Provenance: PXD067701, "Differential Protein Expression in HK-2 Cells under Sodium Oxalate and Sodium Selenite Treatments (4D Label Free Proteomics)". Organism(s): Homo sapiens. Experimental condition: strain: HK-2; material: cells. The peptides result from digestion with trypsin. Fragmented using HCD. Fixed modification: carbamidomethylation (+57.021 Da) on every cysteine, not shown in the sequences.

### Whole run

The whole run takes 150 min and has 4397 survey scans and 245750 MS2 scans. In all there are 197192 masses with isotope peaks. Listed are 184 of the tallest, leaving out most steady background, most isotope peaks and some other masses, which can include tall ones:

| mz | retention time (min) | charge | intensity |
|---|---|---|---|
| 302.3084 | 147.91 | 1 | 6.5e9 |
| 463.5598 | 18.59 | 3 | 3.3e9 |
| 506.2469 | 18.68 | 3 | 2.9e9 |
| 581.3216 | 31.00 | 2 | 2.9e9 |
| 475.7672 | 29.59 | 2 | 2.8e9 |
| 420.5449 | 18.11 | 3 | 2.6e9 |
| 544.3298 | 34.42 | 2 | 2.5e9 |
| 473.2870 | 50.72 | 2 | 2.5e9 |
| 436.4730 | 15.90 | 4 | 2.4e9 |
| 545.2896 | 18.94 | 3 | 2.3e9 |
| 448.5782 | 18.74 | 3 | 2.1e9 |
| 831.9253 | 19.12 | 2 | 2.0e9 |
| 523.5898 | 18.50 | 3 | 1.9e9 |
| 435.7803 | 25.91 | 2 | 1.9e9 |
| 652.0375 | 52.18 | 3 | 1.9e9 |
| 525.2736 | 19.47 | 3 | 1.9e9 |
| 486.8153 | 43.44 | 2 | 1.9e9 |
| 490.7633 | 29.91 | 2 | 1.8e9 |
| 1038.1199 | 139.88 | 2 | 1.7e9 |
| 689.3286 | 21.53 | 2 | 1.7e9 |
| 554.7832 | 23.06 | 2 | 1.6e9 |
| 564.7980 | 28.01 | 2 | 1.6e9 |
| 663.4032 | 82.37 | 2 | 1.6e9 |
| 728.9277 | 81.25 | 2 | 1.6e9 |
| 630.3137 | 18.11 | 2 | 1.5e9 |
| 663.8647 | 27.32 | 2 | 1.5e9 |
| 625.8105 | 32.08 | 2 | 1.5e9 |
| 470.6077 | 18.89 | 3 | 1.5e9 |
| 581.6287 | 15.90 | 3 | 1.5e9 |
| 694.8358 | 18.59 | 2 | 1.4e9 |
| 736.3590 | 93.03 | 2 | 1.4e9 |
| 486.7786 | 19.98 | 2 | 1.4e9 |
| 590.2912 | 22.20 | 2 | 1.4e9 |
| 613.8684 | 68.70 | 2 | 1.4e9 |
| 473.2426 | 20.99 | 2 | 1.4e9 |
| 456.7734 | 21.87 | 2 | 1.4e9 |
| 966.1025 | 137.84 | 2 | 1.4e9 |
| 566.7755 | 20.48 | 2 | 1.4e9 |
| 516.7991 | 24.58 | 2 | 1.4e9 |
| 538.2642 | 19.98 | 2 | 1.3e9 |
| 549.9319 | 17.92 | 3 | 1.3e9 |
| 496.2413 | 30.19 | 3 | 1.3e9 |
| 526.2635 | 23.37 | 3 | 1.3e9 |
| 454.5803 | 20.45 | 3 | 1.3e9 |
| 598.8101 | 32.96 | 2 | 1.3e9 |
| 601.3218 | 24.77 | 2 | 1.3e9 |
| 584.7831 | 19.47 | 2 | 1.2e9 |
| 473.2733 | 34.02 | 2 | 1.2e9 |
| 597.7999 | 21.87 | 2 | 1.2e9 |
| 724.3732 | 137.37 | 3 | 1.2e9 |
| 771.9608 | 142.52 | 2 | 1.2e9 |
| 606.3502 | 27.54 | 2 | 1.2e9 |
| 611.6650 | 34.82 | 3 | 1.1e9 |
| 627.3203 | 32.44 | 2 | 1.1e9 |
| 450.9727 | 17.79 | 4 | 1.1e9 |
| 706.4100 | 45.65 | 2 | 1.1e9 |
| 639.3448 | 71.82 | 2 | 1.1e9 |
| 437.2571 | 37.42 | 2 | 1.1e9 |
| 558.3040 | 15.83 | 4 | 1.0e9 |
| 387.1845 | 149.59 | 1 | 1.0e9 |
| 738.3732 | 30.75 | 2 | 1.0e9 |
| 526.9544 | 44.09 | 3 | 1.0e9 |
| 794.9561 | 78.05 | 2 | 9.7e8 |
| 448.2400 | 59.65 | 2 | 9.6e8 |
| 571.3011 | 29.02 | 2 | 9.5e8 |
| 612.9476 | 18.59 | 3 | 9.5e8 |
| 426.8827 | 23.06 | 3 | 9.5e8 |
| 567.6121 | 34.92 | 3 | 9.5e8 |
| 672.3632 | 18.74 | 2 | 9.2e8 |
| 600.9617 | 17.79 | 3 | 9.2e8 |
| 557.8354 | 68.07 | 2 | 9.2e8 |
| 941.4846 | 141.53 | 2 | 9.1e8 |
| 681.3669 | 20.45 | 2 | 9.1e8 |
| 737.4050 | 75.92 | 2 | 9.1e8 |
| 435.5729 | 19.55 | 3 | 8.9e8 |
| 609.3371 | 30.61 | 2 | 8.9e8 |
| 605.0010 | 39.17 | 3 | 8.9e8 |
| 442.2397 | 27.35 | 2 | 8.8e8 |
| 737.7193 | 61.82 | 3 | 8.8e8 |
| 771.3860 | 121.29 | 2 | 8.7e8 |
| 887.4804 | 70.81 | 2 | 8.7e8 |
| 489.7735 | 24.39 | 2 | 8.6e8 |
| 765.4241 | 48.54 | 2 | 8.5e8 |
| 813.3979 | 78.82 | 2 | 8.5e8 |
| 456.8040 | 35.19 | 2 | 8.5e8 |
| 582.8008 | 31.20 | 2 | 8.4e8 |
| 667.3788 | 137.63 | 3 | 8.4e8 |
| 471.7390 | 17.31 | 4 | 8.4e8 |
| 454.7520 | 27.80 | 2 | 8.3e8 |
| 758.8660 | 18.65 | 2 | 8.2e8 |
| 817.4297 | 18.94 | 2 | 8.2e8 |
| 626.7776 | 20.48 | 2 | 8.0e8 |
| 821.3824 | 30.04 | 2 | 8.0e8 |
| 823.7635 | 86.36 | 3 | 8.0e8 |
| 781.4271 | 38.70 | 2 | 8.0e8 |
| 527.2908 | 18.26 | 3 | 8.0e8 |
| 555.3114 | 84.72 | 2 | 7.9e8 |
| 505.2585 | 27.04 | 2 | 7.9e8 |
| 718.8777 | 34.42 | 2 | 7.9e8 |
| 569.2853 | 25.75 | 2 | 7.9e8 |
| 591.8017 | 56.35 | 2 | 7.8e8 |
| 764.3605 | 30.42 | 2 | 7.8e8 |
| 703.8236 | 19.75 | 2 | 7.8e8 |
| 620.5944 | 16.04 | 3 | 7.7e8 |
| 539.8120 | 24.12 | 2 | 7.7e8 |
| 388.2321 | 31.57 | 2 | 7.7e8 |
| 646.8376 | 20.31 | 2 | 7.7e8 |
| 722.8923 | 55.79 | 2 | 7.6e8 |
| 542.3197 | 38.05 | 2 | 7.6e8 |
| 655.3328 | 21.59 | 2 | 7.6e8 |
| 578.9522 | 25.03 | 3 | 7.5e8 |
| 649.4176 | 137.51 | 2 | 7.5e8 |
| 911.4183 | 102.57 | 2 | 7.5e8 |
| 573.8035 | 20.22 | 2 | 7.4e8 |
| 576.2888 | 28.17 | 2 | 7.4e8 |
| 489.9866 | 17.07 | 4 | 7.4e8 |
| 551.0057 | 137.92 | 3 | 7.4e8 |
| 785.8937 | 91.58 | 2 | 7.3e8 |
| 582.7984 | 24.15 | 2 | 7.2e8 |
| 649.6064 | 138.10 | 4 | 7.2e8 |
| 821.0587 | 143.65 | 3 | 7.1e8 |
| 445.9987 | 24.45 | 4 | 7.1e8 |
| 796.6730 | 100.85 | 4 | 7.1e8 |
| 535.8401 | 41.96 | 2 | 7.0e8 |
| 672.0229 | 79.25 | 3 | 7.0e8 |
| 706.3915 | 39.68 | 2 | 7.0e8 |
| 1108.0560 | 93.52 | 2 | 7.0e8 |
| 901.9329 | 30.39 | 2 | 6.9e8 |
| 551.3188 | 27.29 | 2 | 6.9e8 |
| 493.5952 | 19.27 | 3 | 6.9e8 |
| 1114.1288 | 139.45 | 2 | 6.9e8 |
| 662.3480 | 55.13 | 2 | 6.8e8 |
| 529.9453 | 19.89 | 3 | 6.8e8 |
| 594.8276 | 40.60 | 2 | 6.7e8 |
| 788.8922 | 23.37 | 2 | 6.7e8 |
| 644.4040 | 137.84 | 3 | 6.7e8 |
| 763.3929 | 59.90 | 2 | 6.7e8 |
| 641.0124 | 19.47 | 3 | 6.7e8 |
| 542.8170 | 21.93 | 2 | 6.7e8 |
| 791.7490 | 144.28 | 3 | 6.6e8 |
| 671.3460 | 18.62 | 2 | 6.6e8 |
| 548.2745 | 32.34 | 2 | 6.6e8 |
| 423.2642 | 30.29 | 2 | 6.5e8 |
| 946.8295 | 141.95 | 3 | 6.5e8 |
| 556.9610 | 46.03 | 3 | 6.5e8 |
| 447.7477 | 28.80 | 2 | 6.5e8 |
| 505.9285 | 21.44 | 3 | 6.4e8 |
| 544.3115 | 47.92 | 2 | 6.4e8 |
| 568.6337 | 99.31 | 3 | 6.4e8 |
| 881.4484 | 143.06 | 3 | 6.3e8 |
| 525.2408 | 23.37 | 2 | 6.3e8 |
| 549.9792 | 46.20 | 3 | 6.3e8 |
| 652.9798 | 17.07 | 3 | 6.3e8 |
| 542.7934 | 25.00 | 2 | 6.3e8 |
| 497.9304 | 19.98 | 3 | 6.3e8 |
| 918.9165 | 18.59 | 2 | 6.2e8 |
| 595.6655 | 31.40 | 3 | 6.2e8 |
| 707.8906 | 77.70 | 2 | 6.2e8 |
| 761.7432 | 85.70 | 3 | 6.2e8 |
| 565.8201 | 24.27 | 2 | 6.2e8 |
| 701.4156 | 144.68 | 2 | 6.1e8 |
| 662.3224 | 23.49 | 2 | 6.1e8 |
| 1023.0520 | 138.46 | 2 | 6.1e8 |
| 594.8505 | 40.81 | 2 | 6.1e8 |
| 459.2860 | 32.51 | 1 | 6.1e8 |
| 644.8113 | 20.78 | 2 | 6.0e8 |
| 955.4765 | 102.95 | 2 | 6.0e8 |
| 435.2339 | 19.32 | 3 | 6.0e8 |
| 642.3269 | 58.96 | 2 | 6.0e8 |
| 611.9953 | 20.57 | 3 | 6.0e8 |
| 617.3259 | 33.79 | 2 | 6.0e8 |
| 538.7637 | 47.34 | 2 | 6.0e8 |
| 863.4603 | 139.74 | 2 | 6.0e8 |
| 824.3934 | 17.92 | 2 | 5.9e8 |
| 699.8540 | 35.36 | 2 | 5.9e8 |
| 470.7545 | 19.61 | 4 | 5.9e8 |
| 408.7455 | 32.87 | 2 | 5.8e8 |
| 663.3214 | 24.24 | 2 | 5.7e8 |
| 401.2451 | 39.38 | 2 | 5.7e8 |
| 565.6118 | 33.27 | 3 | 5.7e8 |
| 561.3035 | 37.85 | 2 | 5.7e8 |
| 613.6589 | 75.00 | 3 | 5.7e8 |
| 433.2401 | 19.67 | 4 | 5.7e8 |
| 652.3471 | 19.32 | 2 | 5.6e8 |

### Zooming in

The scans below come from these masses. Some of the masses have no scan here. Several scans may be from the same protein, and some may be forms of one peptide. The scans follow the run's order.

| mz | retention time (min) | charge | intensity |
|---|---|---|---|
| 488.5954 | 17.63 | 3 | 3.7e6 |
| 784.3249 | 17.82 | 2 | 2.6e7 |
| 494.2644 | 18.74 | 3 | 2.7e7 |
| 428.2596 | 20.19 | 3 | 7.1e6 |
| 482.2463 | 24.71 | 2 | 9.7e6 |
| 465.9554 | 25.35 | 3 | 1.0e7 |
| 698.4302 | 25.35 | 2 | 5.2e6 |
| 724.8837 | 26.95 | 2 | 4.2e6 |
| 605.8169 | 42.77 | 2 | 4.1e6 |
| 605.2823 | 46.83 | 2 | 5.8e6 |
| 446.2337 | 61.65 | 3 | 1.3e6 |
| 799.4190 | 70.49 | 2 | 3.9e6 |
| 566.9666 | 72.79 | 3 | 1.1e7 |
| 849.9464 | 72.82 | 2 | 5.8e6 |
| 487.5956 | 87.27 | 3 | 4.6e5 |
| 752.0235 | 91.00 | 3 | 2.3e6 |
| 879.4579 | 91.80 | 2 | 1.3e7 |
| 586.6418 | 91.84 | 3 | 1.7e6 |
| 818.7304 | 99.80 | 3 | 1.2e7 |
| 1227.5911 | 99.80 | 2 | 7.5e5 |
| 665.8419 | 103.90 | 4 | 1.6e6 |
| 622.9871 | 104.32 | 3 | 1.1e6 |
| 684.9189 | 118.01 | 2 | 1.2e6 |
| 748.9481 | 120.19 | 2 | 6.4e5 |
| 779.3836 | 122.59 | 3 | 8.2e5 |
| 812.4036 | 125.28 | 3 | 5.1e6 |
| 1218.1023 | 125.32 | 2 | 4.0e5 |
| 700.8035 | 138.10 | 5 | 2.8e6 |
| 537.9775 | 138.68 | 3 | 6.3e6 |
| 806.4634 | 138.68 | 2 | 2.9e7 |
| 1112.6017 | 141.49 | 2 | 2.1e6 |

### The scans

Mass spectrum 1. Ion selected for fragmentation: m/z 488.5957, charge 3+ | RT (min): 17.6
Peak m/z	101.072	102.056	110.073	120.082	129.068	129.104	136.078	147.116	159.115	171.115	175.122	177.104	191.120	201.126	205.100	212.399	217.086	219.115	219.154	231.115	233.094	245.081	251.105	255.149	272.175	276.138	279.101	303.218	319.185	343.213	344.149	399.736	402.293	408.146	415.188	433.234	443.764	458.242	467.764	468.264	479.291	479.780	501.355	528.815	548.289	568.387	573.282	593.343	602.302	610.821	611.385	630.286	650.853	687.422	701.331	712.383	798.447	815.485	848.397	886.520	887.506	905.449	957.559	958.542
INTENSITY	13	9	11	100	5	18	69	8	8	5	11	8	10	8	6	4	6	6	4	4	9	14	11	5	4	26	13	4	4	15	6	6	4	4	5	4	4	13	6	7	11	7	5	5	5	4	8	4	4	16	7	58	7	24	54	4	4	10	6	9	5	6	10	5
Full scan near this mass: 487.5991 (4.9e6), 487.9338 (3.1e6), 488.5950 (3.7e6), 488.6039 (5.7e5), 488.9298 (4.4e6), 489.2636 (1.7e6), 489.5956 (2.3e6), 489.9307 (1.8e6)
Annotated peaks:
101.072 Imm-Q
102.056 Imm-E
129.104 y1-H2O
136.078 Imm-Y
147.116 y1
251.105 a2
279.101 b2
303.218 y2
344.149 internal DEV
399.736 y7-NH3 2+
402.293 y3
408.146 b3
415.188 internal DEVA
443.764 y8 2+
501.355 y4
528.815 y10 2+
593.343 y11 2+
650.853 y12 2+
687.422 y6
798.447 y7-NH3
815.485 y7
886.520 y8
957.559 y9
Top hit: YDEVAAQGEVVRK
Confidence in the match: 0.99

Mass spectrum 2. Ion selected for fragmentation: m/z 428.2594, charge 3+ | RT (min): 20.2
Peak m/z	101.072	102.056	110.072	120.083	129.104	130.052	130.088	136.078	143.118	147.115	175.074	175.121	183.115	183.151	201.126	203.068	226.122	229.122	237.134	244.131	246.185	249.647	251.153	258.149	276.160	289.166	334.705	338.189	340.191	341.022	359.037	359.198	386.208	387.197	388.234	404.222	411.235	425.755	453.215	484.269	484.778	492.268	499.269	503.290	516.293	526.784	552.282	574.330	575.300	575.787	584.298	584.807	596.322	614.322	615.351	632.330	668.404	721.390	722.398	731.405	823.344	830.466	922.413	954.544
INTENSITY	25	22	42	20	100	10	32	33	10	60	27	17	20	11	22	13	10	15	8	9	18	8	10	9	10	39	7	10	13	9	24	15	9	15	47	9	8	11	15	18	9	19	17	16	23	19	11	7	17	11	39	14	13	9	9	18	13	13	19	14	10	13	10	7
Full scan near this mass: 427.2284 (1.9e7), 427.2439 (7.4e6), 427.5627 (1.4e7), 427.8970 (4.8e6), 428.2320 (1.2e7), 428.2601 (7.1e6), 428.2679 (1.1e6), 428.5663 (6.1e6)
Annotated peaks:
101.072 Imm-Q
102.056 Imm-E
175.121 y1
183.115 b2-H2O
201.126 b2
289.166 y3
334.705 b6 2+
388.234 y4
499.269 y5-NH3
516.293 y5
668.404 b6
954.544 y9
Top hit: LSKPIEVQVGGR
Confidence in the match: 0.99

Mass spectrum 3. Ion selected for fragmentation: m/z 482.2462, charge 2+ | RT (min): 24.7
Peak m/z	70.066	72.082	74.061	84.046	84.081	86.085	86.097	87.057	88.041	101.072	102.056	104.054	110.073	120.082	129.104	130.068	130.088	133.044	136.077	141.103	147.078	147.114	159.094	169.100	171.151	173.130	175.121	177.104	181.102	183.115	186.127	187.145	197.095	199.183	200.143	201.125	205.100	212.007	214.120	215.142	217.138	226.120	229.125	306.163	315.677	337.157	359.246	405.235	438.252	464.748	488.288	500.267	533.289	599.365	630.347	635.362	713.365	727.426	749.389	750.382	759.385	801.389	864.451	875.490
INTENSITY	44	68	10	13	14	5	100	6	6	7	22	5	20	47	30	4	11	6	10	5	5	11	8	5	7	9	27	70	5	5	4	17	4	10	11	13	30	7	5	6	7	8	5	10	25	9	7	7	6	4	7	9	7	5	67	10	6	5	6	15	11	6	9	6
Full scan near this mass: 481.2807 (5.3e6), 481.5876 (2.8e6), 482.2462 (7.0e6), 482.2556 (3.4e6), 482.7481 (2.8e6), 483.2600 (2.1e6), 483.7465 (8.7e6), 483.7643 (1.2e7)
Annotated peaks:
70.066 Imm-P
72.082 Imm-V
84.046 Imm-E-H2O
101.072 Imm-Q
102.056 Imm-E
104.054 Imm-M
120.082 Imm-F
175.121 y1
177.104 a2
205.100 b2
226.120 internal PQ
306.163 y2
315.677 y5 2+
405.235 y3
533.289 y4
630.347 y5
759.385 y6
Top hit: GFEPQVMR
Confidence in the match: 0.99

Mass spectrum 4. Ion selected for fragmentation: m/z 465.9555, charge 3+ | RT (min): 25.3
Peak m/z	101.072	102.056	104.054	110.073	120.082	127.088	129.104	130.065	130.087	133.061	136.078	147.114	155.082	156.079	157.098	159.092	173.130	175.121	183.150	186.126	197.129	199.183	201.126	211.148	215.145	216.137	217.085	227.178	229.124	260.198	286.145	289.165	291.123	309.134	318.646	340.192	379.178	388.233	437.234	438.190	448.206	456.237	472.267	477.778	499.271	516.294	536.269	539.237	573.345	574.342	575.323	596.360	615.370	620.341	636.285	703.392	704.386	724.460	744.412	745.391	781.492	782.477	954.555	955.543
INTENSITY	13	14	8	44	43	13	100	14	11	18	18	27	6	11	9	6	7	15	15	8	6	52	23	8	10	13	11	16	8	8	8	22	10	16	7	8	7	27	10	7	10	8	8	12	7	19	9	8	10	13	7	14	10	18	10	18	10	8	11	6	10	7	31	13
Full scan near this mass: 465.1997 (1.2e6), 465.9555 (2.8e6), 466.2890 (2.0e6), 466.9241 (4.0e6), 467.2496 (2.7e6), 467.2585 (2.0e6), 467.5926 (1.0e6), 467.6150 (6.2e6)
Against scan 2, the neutral mass is about 113.09 Da heavier. The peaks in common include scan 2's y1, y3, y4, y5 and y9. Moved by the same mass: scan 2's b6 to 781.492 (b7 here).
Annotated peaks:
101.072 Imm-Q
102.056 Imm-E
175.121 y1
199.183 a2
227.178 b2
289.165 y3
340.192 internal PIE
388.233 y4
477.778 y9 2+
499.271 y5-NH3
516.294 y5
574.342 b11-NH3 2+
615.370 y6
744.412 y7
781.492 b7
954.555 y9
Top hit: ILSKPIEVQVGGR
Confidence in the match: 0.99

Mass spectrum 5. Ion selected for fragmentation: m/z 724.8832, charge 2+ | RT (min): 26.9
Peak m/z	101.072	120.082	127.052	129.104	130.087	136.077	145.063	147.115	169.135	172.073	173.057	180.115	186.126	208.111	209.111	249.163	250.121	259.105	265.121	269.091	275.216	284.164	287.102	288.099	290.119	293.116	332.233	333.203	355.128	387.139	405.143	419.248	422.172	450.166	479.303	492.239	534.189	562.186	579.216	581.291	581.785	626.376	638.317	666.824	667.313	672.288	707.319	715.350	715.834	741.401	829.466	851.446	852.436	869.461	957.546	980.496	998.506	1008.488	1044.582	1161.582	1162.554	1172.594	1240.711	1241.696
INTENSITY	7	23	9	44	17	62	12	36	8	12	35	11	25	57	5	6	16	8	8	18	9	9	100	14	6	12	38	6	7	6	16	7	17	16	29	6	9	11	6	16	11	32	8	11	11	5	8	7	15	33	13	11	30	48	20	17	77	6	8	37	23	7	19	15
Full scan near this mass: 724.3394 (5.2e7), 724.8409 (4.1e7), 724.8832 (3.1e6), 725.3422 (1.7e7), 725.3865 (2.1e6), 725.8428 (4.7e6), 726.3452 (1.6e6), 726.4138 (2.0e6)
Annotated peaks:
101.072 Imm-Q
136.077 Imm-Y
249.163 a2
741.401 y7-NH3
829.466 y8
1172.594 y11
Top hit: LYDEVAAQGEVVR
Confidence in the match: 0.40
Could also be: KPTQEAYQNELK - 0.05
The evidence is split between these peptides.

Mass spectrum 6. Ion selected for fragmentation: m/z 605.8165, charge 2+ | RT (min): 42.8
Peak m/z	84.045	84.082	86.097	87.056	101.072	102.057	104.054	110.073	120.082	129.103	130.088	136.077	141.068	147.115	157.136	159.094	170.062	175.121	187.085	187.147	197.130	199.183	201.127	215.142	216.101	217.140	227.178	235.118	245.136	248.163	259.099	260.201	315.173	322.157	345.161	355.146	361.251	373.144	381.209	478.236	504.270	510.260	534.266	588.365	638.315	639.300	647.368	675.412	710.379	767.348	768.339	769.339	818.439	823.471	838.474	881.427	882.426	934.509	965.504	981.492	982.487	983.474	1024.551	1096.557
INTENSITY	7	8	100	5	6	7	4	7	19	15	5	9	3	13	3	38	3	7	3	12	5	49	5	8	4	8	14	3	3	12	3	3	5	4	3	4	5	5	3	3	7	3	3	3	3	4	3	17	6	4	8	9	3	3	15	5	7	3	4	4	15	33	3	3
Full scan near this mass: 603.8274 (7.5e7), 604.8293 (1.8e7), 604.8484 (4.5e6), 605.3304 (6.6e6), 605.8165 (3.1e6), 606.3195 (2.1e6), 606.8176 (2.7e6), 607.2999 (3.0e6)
Annotated peaks:
84.045 Imm-Q-NH3
84.082 Imm-K-NH3
86.097 Imm-L/I
101.072 Imm-Q
129.103 y1-H2O
130.088 y1-NH3
136.077 Imm-Y
147.115 y1
159.094 Imm-W
187.147 internal IT-CO
197.130 internal IT-H2O
215.142 internal IT
216.101 internal SQ
248.163 y2
345.161 a3
355.146 b3-H2O
361.251 y3
373.144 b3
478.236 internal YSQV
504.270 y8-NH3 2+
588.365 y5
675.412 y6
838.474 y7
1024.551 y8
Top hit: ADWYSQVITK
Confidence in the match: 0.99

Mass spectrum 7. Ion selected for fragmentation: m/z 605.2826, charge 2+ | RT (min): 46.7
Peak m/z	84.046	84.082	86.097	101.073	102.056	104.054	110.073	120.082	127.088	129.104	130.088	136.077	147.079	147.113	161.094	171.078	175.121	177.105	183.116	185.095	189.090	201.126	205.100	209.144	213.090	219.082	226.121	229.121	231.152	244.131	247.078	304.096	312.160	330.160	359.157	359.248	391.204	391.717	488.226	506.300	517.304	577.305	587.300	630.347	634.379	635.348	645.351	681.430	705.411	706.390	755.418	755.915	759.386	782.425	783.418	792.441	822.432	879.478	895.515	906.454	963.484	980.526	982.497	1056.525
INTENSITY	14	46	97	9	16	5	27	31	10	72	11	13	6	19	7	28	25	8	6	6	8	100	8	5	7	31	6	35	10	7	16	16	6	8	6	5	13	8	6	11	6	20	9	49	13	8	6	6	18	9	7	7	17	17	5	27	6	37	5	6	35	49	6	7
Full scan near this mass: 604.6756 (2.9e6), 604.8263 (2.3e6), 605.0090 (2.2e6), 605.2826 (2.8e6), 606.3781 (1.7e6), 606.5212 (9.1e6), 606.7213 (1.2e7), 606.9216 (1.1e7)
Against scan 3, the neutral mass is about 246.07 Da heavier. Recurring here: that scan's y1, y5 and y6.
Annotated peaks:
84.046 Imm-E-H2O
101.073 Imm-Q
102.056 Imm-E
104.054 Imm-M
120.082 Imm-F
175.121 y1
219.082 a2
247.078 b2
304.096 b3
630.347 y5
759.386 y6
906.454 y7
963.484 y8
Top hit: DMGFEPQVMR
Confidence in the match: 0.99

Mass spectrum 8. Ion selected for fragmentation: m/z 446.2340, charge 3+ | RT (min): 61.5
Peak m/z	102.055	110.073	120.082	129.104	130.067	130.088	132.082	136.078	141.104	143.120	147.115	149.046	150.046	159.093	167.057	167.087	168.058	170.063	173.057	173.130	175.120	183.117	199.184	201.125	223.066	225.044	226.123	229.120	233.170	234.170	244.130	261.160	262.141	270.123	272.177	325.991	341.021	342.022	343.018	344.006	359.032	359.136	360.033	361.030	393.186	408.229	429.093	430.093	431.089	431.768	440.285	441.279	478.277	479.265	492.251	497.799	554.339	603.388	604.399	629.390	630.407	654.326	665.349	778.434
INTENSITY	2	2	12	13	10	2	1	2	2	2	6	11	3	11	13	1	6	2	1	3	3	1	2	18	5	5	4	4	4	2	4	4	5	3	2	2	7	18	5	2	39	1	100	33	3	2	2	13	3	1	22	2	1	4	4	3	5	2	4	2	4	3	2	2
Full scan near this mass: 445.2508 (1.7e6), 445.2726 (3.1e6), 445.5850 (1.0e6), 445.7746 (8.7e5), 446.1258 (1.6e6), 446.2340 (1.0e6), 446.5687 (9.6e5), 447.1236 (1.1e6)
Annotated peaks:
102.055 a1
120.082 Imm-F
129.104 y1-H2O
130.088 y1-NH3
147.115 y1
159.093 Imm-W
244.130 y2-NH3
261.160 y2
408.229 y3
479.265 y4
654.326 b5-H2O
665.349 y5
778.434 y6
Top hit: EWDKIWAFNK
Confidence in the match: 0.90

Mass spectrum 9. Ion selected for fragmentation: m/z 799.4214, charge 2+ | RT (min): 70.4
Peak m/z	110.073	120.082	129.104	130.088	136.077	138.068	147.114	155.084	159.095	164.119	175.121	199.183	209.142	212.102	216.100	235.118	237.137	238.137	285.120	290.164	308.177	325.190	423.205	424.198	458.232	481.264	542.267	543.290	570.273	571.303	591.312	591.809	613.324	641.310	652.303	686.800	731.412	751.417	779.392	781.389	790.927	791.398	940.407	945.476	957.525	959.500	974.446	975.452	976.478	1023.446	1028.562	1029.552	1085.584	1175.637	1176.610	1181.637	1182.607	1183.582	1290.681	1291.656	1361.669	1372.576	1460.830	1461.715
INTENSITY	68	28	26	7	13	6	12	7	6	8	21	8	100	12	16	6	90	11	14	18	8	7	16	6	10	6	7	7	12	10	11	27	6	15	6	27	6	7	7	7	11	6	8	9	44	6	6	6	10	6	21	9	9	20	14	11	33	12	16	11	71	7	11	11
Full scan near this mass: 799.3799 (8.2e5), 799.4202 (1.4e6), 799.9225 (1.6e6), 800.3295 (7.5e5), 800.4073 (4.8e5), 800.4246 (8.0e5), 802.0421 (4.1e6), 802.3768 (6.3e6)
Annotated peaks:
110.073 Imm-H
120.082 Imm-F
159.095 Imm-W
175.121 y1
209.142 a2
237.137 b2
290.164 b3-H2O
308.177 b3
423.205 b4
570.273 b5
641.310 b6
957.525 y8
1028.562 y9
1175.637 y10
Top hit: HVADFAPEVAWVTR
Confidence in the match: 0.99

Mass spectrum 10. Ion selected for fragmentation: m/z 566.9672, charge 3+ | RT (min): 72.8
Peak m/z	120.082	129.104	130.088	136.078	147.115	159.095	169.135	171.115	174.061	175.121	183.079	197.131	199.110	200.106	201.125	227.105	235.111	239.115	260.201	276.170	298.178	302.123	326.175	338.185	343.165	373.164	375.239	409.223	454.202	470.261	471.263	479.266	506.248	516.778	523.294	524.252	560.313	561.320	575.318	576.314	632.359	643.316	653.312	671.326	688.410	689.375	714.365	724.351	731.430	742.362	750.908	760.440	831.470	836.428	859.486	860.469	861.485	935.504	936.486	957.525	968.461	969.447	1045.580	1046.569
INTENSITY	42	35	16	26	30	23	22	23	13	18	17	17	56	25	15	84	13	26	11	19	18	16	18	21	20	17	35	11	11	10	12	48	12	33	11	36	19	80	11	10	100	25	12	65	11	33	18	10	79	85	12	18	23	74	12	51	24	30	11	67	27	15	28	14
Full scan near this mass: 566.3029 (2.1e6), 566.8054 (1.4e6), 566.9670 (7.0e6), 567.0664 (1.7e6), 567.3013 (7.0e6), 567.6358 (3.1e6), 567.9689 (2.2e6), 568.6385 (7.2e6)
Against scan 9, this peptide measures about 101.05 Da heavier. The peaks in common include scan 9's y1 and y8. Moved by the same mass: scan 9's b2 to 338.185 (b3 here), b3 to 409.223 (b4 here), b4 to 524.252 (b5 here), b5 to 671.326 (b6 here), b6 to 742.362 (b7 here).
Annotated peaks:
120.082 Imm-F
159.095 Imm-W
171.115 internal VA
175.121 y1
199.110 internal PE-CO
201.125 internal VT
227.105 internal PE
239.115 b2
276.170 y2
326.175 internal PEV
338.185 b3
375.239 y3
409.223 b4
470.261 y8-H2O 2+
479.266 y8 2+
506.248 b5-H2O
524.252 b5
561.320 y4
632.359 y5
653.312 b6-H2O
671.326 b6
714.365 a7
724.351 b7-H2O
731.430 y6
742.362 b7
860.469 y7
957.525 y8
968.461 b9
Top hit: THVADFAPEVAWVTR
Confidence in the match: 0.99

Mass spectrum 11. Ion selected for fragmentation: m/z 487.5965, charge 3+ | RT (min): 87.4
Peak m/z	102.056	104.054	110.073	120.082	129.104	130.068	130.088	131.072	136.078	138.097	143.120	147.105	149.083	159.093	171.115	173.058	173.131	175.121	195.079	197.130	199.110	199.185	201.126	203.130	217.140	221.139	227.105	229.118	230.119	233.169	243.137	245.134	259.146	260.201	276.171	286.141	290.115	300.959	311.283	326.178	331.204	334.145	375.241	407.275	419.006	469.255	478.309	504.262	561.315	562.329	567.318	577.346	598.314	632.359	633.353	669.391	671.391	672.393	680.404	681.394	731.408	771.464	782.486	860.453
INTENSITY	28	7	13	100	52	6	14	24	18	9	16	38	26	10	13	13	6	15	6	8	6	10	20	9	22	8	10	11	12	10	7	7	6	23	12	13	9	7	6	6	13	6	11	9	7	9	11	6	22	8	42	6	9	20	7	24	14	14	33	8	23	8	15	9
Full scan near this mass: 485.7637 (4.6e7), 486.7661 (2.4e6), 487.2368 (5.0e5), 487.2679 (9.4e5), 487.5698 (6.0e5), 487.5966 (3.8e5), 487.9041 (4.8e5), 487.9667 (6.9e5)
Compared with scan 9, the neutral mass is about 137.06 Da lighter. The peaks in common include scan 9's y1. Moved by the same mass: scan 9's b3 to 171.115 (b2 here), b4 to 286.141 (b3 here).
Annotated peaks:
102.056 Imm-E
120.082 Imm-F
143.120 a2
159.093 Imm-W
171.115 b2
175.121 y1
259.146 y2-NH3
276.171 y2
286.141 b3
334.145 internal ADF
375.241 y3
561.315 y4
632.359 y5
731.408 y6
860.453 y7
Top hit: VADFAPEVAWVTR
Confidence in the match: 0.99

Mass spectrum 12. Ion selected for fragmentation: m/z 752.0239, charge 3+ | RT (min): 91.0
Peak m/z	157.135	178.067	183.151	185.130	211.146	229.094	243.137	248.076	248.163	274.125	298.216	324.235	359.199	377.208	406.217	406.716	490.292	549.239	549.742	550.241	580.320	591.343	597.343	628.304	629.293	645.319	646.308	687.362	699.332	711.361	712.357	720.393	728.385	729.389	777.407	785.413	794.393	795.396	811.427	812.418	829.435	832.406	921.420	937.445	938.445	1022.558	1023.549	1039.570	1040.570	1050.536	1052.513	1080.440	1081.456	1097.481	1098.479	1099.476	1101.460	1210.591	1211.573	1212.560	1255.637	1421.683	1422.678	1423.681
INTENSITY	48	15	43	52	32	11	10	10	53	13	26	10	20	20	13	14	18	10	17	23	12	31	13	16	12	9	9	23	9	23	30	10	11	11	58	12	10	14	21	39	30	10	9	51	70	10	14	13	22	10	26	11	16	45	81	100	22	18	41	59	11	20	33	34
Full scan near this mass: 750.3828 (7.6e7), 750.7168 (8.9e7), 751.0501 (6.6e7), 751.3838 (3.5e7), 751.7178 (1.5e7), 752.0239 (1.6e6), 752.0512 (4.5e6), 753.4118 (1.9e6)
Annotated peaks:
628.304 y10 2+
785.413 y6
829.435 y14 2+
1255.637 y10
Top hit: SCDSFTSTINELNHCLSLR
Confidence in the match: 0.30

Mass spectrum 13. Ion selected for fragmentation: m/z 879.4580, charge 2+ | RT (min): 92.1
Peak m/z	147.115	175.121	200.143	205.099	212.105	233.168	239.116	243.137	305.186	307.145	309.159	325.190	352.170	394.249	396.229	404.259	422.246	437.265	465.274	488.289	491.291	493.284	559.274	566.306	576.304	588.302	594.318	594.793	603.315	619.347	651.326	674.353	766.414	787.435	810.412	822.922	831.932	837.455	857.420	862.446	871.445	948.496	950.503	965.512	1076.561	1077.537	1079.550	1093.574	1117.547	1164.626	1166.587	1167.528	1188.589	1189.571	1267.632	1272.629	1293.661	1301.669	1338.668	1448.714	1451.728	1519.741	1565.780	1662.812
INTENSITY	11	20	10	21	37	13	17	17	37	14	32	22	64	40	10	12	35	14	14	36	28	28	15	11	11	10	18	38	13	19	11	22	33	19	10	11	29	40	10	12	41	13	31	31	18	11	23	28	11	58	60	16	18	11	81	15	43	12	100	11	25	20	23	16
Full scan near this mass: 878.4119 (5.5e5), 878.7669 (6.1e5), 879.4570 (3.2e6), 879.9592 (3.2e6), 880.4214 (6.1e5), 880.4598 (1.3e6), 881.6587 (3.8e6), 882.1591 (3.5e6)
Annotated peaks:
147.115 y1
205.099 b2
305.186 y3
352.170 b3
404.259 y4
491.291 y5
619.347 y6
766.414 y7
837.455 y8
948.496 y9-NH3
965.512 y9
1076.561 y10-NH3
1093.574 y10
1164.626 y11
1267.632 b11
1293.661 y12
Top hit: FGFLEAQQAFQSVGTK
Confidence in the match: 0.99

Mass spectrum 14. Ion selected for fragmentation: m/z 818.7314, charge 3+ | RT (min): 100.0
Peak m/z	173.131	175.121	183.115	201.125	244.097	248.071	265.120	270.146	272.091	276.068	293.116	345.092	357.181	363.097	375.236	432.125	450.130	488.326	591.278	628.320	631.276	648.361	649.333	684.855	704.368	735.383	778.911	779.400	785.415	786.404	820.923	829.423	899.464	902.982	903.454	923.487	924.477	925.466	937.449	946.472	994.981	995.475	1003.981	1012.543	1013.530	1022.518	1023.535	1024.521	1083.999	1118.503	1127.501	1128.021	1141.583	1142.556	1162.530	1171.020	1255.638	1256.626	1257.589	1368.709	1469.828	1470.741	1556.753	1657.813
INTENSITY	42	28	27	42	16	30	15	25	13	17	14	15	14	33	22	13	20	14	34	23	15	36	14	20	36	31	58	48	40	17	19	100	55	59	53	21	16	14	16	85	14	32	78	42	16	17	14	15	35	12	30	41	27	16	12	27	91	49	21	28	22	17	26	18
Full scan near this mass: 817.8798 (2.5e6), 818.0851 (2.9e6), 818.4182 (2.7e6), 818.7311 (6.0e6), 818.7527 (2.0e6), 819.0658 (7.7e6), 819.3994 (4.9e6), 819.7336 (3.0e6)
Annotated peaks:
173.131 a2
175.121 y1
183.115 b2-H2O
201.125 b2
248.071 internal SC
270.146 b3-H2O
276.068 internal CD
357.181 internal INE
363.097 internal SCD
375.236 y3
450.130 internal SSCD
488.326 y4
628.320 y10 2+
648.361 y5
684.855 y11 2+
735.383 y12 2+
778.911 y13 2+
785.415 y6
820.923 y14-NH3 2+
829.423 y14 2+
899.464 y7
937.449 y16-H2O 2+
946.472 y16 2+
994.981 y17-H2O 2+
995.475 y17-NH3 2+
1003.981 y17 2+
1012.543 y8
1083.999 y18 2+
1118.503 y19-H2O 2+
1127.501 y19 2+
1141.583 y9
1162.530 y20-NH3 2+
1171.020 y20 2+
1255.638 y10
1368.709 y11
1657.813 y14
Top hit: LSSCDSFTSTINELNHCLSLR
Confidence in the match: 0.99

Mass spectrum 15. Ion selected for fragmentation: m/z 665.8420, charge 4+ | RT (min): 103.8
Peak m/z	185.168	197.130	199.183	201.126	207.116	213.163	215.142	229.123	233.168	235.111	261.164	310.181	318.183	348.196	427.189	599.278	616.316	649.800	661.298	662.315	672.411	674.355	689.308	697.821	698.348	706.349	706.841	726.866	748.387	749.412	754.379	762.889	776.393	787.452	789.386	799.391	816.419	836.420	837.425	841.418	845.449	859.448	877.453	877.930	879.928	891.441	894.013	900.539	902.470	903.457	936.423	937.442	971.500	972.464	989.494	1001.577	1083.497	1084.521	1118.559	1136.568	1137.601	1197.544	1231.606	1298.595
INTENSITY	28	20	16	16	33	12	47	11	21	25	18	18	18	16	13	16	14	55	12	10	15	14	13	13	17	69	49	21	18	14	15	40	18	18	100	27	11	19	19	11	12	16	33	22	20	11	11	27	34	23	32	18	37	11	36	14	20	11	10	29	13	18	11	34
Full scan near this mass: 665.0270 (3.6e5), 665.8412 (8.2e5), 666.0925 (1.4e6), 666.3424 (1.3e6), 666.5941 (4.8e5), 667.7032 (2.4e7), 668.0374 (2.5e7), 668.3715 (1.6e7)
Annotated peaks:
197.130 internal PV
201.126 internal IS
207.116 internal SF-CO
215.142 internal IT
233.168 internal FL-CO
235.111 internal SF
261.164 internal FL
310.181 y2
348.196 internal ISF
599.278 y9 2+
616.316 b11-H2O 2+
649.800 y10 2+
674.355 b6
697.821 y11-NH3 2+
706.349 y11 2+
754.379 y12-NH3 2+
762.889 y12 2+
789.386 b7
836.420 y13 2+
879.928 y14 2+
902.470 b8
936.423 y7
971.500 b9-H2O
972.464 b9-NH3
989.494 b9
1083.497 y8
1118.559 b10-H2O
1136.568 b10
1197.544 y9
1298.595 y10
Top hit: KPVEGYDISFLITNFHTEQMYK
Confidence in the match: 0.99

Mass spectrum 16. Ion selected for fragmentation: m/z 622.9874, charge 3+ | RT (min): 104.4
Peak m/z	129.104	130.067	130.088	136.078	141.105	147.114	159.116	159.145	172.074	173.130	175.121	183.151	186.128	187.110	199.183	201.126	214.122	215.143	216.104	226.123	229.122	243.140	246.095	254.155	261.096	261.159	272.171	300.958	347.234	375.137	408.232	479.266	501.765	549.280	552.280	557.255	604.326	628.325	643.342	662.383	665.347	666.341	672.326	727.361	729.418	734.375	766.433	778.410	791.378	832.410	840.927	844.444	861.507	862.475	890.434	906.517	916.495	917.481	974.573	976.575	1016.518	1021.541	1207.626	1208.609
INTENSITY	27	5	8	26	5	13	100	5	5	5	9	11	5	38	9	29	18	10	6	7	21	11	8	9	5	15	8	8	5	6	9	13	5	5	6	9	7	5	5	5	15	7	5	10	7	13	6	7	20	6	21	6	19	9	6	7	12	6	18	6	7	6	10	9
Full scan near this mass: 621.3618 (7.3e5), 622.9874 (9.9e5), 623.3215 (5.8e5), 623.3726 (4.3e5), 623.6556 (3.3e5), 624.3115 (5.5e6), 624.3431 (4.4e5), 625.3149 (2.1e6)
Compared with scan 8, the neutral mass is about 530.26 Da heavier. Shared peaks include that scan's y1, y2, y3, y4 and y5.
Annotated peaks:
129.104 y1-H2O
130.088 y1-NH3
147.114 y1
159.116 a2
186.128 internal VN-CO
187.110 b2
214.122 internal VN
246.095 internal NM
261.159 y2
375.137 internal NME
408.232 y3
479.266 y4
604.326 y9 2+
665.347 y5
734.375 y11 2+
778.410 y6
791.378 y12 2+
832.410 y13-NH3 2+
840.927 y13 2+
890.434 y14 2+
906.517 y7
1021.541 y8
1207.626 y9
Top hit: SVVNMEWDKIWAFNK
Confidence in the match: 0.99

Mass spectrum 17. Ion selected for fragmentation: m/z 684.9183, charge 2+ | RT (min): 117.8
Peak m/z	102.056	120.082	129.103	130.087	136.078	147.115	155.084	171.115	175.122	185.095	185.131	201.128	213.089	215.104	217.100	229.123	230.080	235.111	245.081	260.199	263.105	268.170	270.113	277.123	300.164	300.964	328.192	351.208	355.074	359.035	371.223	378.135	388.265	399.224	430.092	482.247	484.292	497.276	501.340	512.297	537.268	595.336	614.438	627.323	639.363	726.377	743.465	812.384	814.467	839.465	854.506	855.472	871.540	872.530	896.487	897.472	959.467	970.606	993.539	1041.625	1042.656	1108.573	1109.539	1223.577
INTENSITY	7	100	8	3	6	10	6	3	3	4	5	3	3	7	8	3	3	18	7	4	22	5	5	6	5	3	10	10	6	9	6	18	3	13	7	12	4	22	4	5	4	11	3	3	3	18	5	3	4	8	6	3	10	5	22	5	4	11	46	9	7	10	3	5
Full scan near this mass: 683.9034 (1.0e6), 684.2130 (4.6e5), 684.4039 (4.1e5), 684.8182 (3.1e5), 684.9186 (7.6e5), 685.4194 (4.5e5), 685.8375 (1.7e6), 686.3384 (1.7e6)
Annotated peaks:
102.056 Imm-E
129.103 y1-H2O
130.087 y1-NH3
147.115 y1
215.104 b2
260.199 y2
328.192 b3
371.223 y3-NH3
388.265 y3
399.224 b4
501.340 y4
614.438 y5
743.465 y6
854.506 y7-NH3
871.540 y7
970.606 y8
1041.625 y9
Top hit: VDIAVQELLQLK
Confidence in the match: 0.99

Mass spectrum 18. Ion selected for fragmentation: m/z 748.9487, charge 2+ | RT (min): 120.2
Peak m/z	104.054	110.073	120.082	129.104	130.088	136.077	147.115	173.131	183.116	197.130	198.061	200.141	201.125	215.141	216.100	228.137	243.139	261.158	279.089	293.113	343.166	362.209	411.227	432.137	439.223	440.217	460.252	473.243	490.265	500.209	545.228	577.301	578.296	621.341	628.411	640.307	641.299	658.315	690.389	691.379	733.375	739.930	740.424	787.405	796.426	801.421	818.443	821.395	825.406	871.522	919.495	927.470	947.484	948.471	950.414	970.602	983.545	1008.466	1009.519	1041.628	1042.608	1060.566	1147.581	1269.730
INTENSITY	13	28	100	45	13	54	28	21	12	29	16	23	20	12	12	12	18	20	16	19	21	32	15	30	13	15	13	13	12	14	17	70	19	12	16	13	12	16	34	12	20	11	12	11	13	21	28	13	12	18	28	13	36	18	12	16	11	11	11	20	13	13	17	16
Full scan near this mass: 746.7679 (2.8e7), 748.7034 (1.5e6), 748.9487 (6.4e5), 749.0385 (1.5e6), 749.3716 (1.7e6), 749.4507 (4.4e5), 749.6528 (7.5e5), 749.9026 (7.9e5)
Compared with scan 17, the neutral mass is about 128.06 Da heavier. The peaks in common include that scan's y1, y7, y8 and y9. Moved by the same mass: scan 17's b2 to 343.166 (b3 here).
Annotated peaks:
129.104 y1-H2O
130.088 y1-NH3
147.115 y1
200.141 a2
228.137 b2
343.166 b3
439.223 b4-NH3
739.930 precursor-H2O 2+
740.424 precursor-NH3 2+
871.522 y7
970.602 y8
1041.628 y9
1269.730 y11
Top hit: QVDIAVQELLQLK
Confidence in the match: 0.99

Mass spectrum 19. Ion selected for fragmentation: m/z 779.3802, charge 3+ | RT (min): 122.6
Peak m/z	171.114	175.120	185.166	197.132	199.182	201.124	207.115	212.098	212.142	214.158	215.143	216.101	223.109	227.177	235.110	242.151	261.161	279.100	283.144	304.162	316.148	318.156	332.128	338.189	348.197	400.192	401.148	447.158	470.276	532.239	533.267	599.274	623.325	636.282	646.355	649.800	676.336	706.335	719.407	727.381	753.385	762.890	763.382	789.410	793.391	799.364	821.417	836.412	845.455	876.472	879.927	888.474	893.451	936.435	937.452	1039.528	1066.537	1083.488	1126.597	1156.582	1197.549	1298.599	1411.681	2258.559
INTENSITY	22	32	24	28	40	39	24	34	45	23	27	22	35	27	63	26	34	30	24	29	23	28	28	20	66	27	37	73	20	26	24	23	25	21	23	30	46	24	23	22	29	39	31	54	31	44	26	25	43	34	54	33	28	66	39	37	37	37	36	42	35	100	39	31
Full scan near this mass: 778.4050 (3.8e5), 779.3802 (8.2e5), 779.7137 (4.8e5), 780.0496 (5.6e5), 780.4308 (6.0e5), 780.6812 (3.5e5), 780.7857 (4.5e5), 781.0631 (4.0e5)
Against scan 15, the neutral mass is about 324.22 Da lighter. Shared peaks include scan 15's y9, y9 2+, y10, y10 2+, y11 2+, y12 2+, y13 2+ and y14 2+.
Annotated peaks:
332.128 b3-H2O
348.197 internal ISF
400.192 y6 2+
447.158 b4-H2O
599.274 y9 2+
649.800 y10 2+
706.335 y11 2+
762.890 y12 2+
799.364 y6
836.412 y13 2+
879.927 y14 2+
936.435 y7
1066.537 y17-H2O 2+
1083.488 y8
1197.549 y9
1298.599 y10
1411.681 y11
Top hit: EGYDISFLITNFHTEQMYK
Confidence in the match: 0.99

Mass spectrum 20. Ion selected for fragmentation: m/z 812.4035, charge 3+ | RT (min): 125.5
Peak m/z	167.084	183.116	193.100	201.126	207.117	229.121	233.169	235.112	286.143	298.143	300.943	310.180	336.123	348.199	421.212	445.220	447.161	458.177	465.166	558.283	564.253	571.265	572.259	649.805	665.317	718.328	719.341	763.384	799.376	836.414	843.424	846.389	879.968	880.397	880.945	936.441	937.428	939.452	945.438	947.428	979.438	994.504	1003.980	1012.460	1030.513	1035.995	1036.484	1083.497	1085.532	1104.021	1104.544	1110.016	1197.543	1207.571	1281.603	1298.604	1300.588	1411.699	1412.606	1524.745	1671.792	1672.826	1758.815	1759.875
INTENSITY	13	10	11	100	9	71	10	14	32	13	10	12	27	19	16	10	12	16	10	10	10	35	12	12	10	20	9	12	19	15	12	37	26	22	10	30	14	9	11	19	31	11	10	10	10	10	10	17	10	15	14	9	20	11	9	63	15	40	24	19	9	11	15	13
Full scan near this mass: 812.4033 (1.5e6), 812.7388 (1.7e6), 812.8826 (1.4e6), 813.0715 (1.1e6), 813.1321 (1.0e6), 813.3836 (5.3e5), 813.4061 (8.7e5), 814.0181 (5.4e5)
Against scan 19, this peptide measures about 99.07 Da heavier. Shared peaks include scan 19's y6, y7, y8, y9, y10, y10 2+, y11 and y13 2+.
Annotated peaks:
201.126 a2
229.121 b2
286.143 b3
310.180 y2
336.123 internal GYD
465.166 internal EGYD
649.805 y10 2+
799.376 y6
836.414 y13 2+
936.441 y7
1083.497 y8
1104.021 y18 2+
1197.543 y9
1298.604 y10
1411.699 y11
1524.745 y12
1671.792 y13
Top hit: VEGYDISFLITNFHTEQMYK
Confidence in the match: 0.99

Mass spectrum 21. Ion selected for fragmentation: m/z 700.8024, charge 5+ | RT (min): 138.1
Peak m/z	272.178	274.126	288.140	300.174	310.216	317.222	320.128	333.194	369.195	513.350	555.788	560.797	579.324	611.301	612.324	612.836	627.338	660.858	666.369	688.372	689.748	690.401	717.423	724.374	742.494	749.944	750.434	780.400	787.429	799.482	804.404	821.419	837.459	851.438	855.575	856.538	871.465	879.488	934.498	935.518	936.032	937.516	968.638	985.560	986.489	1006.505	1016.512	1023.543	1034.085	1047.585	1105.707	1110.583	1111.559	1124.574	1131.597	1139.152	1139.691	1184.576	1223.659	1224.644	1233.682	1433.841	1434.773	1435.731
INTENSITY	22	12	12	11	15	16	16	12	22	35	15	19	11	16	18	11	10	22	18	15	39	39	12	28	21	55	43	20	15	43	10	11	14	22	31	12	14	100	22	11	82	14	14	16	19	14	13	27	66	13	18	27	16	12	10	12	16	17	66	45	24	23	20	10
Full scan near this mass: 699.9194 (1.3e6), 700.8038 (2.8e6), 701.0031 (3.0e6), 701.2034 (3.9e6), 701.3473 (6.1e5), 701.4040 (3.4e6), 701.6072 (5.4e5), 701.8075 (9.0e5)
Annotated peaks:
272.178 internal WL-CO
274.126 internal IC
300.174 internal WL
310.216 internal IPV
317.222 y3
369.195 b3-H2O
513.350 y5
555.788 b10 2+
612.324 b11 2+
660.858 b12 2+
690.401 y12-H2O 2+
742.494 y7
749.944 y13 2+
799.482 y14 2+
855.575 y8
879.488 y15 2+
936.032 y16 2+
968.638 y9
985.560 y17 2+
1034.085 y18 2+
1105.707 y10
1110.583 b10
1124.574 b20-H2O 2+
1139.152 y20 2+
1223.659 b11
Top hit: VTWLAETTHALPIPVICVTYEHLITKPVLGK
Confidence in the match: 0.90

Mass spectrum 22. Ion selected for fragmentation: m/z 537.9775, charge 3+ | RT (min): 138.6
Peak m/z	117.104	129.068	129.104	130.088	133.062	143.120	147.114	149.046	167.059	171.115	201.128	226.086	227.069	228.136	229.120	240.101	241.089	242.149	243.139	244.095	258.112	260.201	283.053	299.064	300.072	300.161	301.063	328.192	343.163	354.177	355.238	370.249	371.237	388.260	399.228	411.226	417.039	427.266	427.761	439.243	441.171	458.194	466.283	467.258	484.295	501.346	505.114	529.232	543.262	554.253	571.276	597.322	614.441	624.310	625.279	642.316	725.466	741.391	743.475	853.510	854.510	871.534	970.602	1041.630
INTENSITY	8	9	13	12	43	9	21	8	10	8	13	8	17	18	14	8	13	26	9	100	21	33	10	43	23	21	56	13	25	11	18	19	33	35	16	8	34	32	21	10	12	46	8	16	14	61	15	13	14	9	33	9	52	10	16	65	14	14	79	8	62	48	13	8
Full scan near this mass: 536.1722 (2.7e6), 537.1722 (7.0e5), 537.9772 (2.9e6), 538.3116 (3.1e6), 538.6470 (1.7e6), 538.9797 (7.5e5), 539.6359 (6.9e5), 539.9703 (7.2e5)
Relative to scan 18, this peptide measures about 115.03 Da heavier. Shared peaks include that scan's y1, y7, y8 and y9. Shifted by that mass: that scan's b2 to 343.163 (b3 here), b3 to 458.194 (b4 here).
Annotated peaks:
129.104 y1-H2O
130.088 y1-NH3
143.120 internal AV-CO
147.114 y1
171.115 internal AV
226.086 b2-H2O
227.069 b2-NH3
228.136 internal QV
229.120 internal DI
240.101 internal QE-H2O
244.095 b2
258.112 internal QE
260.201 y2
300.161 internal DIA
328.192 internal VDI
343.163 b3
355.238 internal LLQ
370.249 y3-H2O
371.237 y3-NH3
388.260 y3
399.228 internal VDIA
427.266 y7-H2O 2+
427.761 y7-NH3 2+
441.171 b4-NH3
458.194 b4
501.346 y4
554.253 b5-NH3
571.276 b5
624.310 b6-H2O
642.316 b6
725.466 y6-H2O
741.391 b7
743.475 y6
854.510 y7-NH3
871.534 y7
970.602 y8
1041.630 y9
Top hit: DQVDIAVQELLQLK
Confidence in the match: 0.99

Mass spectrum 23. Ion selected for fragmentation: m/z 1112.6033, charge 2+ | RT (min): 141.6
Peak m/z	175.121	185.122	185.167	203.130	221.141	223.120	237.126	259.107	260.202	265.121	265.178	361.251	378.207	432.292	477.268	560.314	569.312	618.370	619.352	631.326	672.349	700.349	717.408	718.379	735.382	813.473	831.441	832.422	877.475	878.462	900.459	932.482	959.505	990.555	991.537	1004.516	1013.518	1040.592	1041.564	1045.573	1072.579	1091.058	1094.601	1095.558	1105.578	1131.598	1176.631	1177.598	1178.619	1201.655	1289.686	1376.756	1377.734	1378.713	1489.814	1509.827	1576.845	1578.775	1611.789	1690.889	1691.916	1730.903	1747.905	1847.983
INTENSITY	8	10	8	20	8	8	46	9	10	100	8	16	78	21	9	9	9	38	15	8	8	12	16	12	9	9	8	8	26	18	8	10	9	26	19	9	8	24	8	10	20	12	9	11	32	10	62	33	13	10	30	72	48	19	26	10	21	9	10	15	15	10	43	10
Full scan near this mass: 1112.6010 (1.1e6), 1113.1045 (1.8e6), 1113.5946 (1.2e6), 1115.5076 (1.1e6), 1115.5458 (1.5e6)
Annotated peaks:
237.126 a2
259.107 internal GNS
260.202 y2
265.121 b2
361.251 y3
378.207 b3
432.292 y4
477.268 b4
618.370 y5
631.326 b6-NH3
735.382 b7
831.441 b8-NH3
877.475 y7
990.555 y8
1105.578 y9
1176.631 y10
1289.686 y11
1376.756 y12
1489.814 y13
1576.845 y14
1690.889 y15
1730.903 y16-NH3
1747.905 y16
Top hit: TYLVGNSLSLADLCVWATLK
Confidence in the match: 0.99

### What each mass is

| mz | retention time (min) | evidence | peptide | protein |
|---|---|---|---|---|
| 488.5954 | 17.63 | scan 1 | YDEVAAQGEVVRK | EPRS1 |
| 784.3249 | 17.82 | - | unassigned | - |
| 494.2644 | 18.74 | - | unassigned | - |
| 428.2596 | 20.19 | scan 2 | LSKPIEVQVGGR | DDX46 |
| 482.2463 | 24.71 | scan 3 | GFEPQVMR | DDX46 |
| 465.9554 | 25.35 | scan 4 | ILSKPIEVQVGGR | DDX46 |
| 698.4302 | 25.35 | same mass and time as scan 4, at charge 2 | ILSKPIEVQVGGR | DDX46 |
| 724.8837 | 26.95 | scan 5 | LYDEVAAQGEVVR (only a guess) | EPRS1, if the peptide is right |
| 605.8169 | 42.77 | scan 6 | ADWYSQVITK | EPRS1 |
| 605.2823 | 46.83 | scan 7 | DMGFEPQVMR | DDX46 |
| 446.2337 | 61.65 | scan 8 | EWDKIWAFNK | EPRS1 |
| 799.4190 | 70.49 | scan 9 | HVADFAPEVAWVTR | EPRS1 |
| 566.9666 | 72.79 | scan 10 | THVADFAPEVAWVTR | EPRS1 |
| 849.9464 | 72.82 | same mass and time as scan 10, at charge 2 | THVADFAPEVAWVTR | EPRS1 |
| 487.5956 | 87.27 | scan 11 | VADFAPEVAWVTR | EPRS1 |
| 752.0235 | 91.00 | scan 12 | SCDSFTSTINELNHCLSLR (only a guess) | EPRS1, if the peptide is right |
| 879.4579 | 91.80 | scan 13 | FGFLEAQQAFQSVGTK | EPRS1 |
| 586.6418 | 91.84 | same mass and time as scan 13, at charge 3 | FGFLEAQQAFQSVGTK | EPRS1 |
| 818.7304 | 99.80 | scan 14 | LSSCDSFTSTINELNHCLSLR | EPRS1 |
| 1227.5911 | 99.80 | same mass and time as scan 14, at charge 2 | LSSCDSFTSTINELNHCLSLR | EPRS1 |
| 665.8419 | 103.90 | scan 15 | KPVEGYDISFLITNFHTEQMYK | ARPC4 |
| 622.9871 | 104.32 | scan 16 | SVVNMEWDKIWAFNK | EPRS1 |
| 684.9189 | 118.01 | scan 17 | VDIAVQELLQLK | EPRS1 |
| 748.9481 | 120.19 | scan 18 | QVDIAVQELLQLK | EPRS1 |
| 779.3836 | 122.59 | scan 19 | EGYDISFLITNFHTEQMYK | ARPC4 |
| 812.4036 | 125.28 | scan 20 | VEGYDISFLITNFHTEQMYK | ARPC4 |
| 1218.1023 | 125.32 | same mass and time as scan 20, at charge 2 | VEGYDISFLITNFHTEQMYK | ARPC4 |
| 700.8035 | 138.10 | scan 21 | VTWLAETTHALPIPVICVTYEHLITKPVLGK | EPRS1 |
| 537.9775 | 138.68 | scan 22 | DQVDIAVQELLQLK | EPRS1 |
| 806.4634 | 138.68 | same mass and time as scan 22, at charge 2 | DQVDIAVQELLQLK | EPRS1 |
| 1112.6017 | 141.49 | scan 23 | TYLVGNSLSLADLCVWATLK | EPRS1 |

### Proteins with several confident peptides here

- Scans 1, 6, 8, 9, 10, 11, 13, 14, 16, 17, 18, 21, 22 and 23: 14 peptides of Bifunctional glutamate/proline--tRNA ligase (EPRS1, P07814). These scans cover residues 89-129, 151-166, 483-497, 607-637, 827-839, 926-939, 1025-1034 and 1092-1106 of its 1512 residues. Scans 5 and 12 may belong here too.
- Scans 2, 3, 4 and 7: 4 peptides of Probable ATP-dependent RNA helicase DDX46 (DDX46, Q7L014). These scans cover residues 536-545 and 574-586 of its 1031 residues.
- Scans 15, 19 and 20: 3 peptides of Actin-related protein 2/3 complex subunit 4 (ARPC4, P59998). These scans cover residues 107-128 of its 168 residues.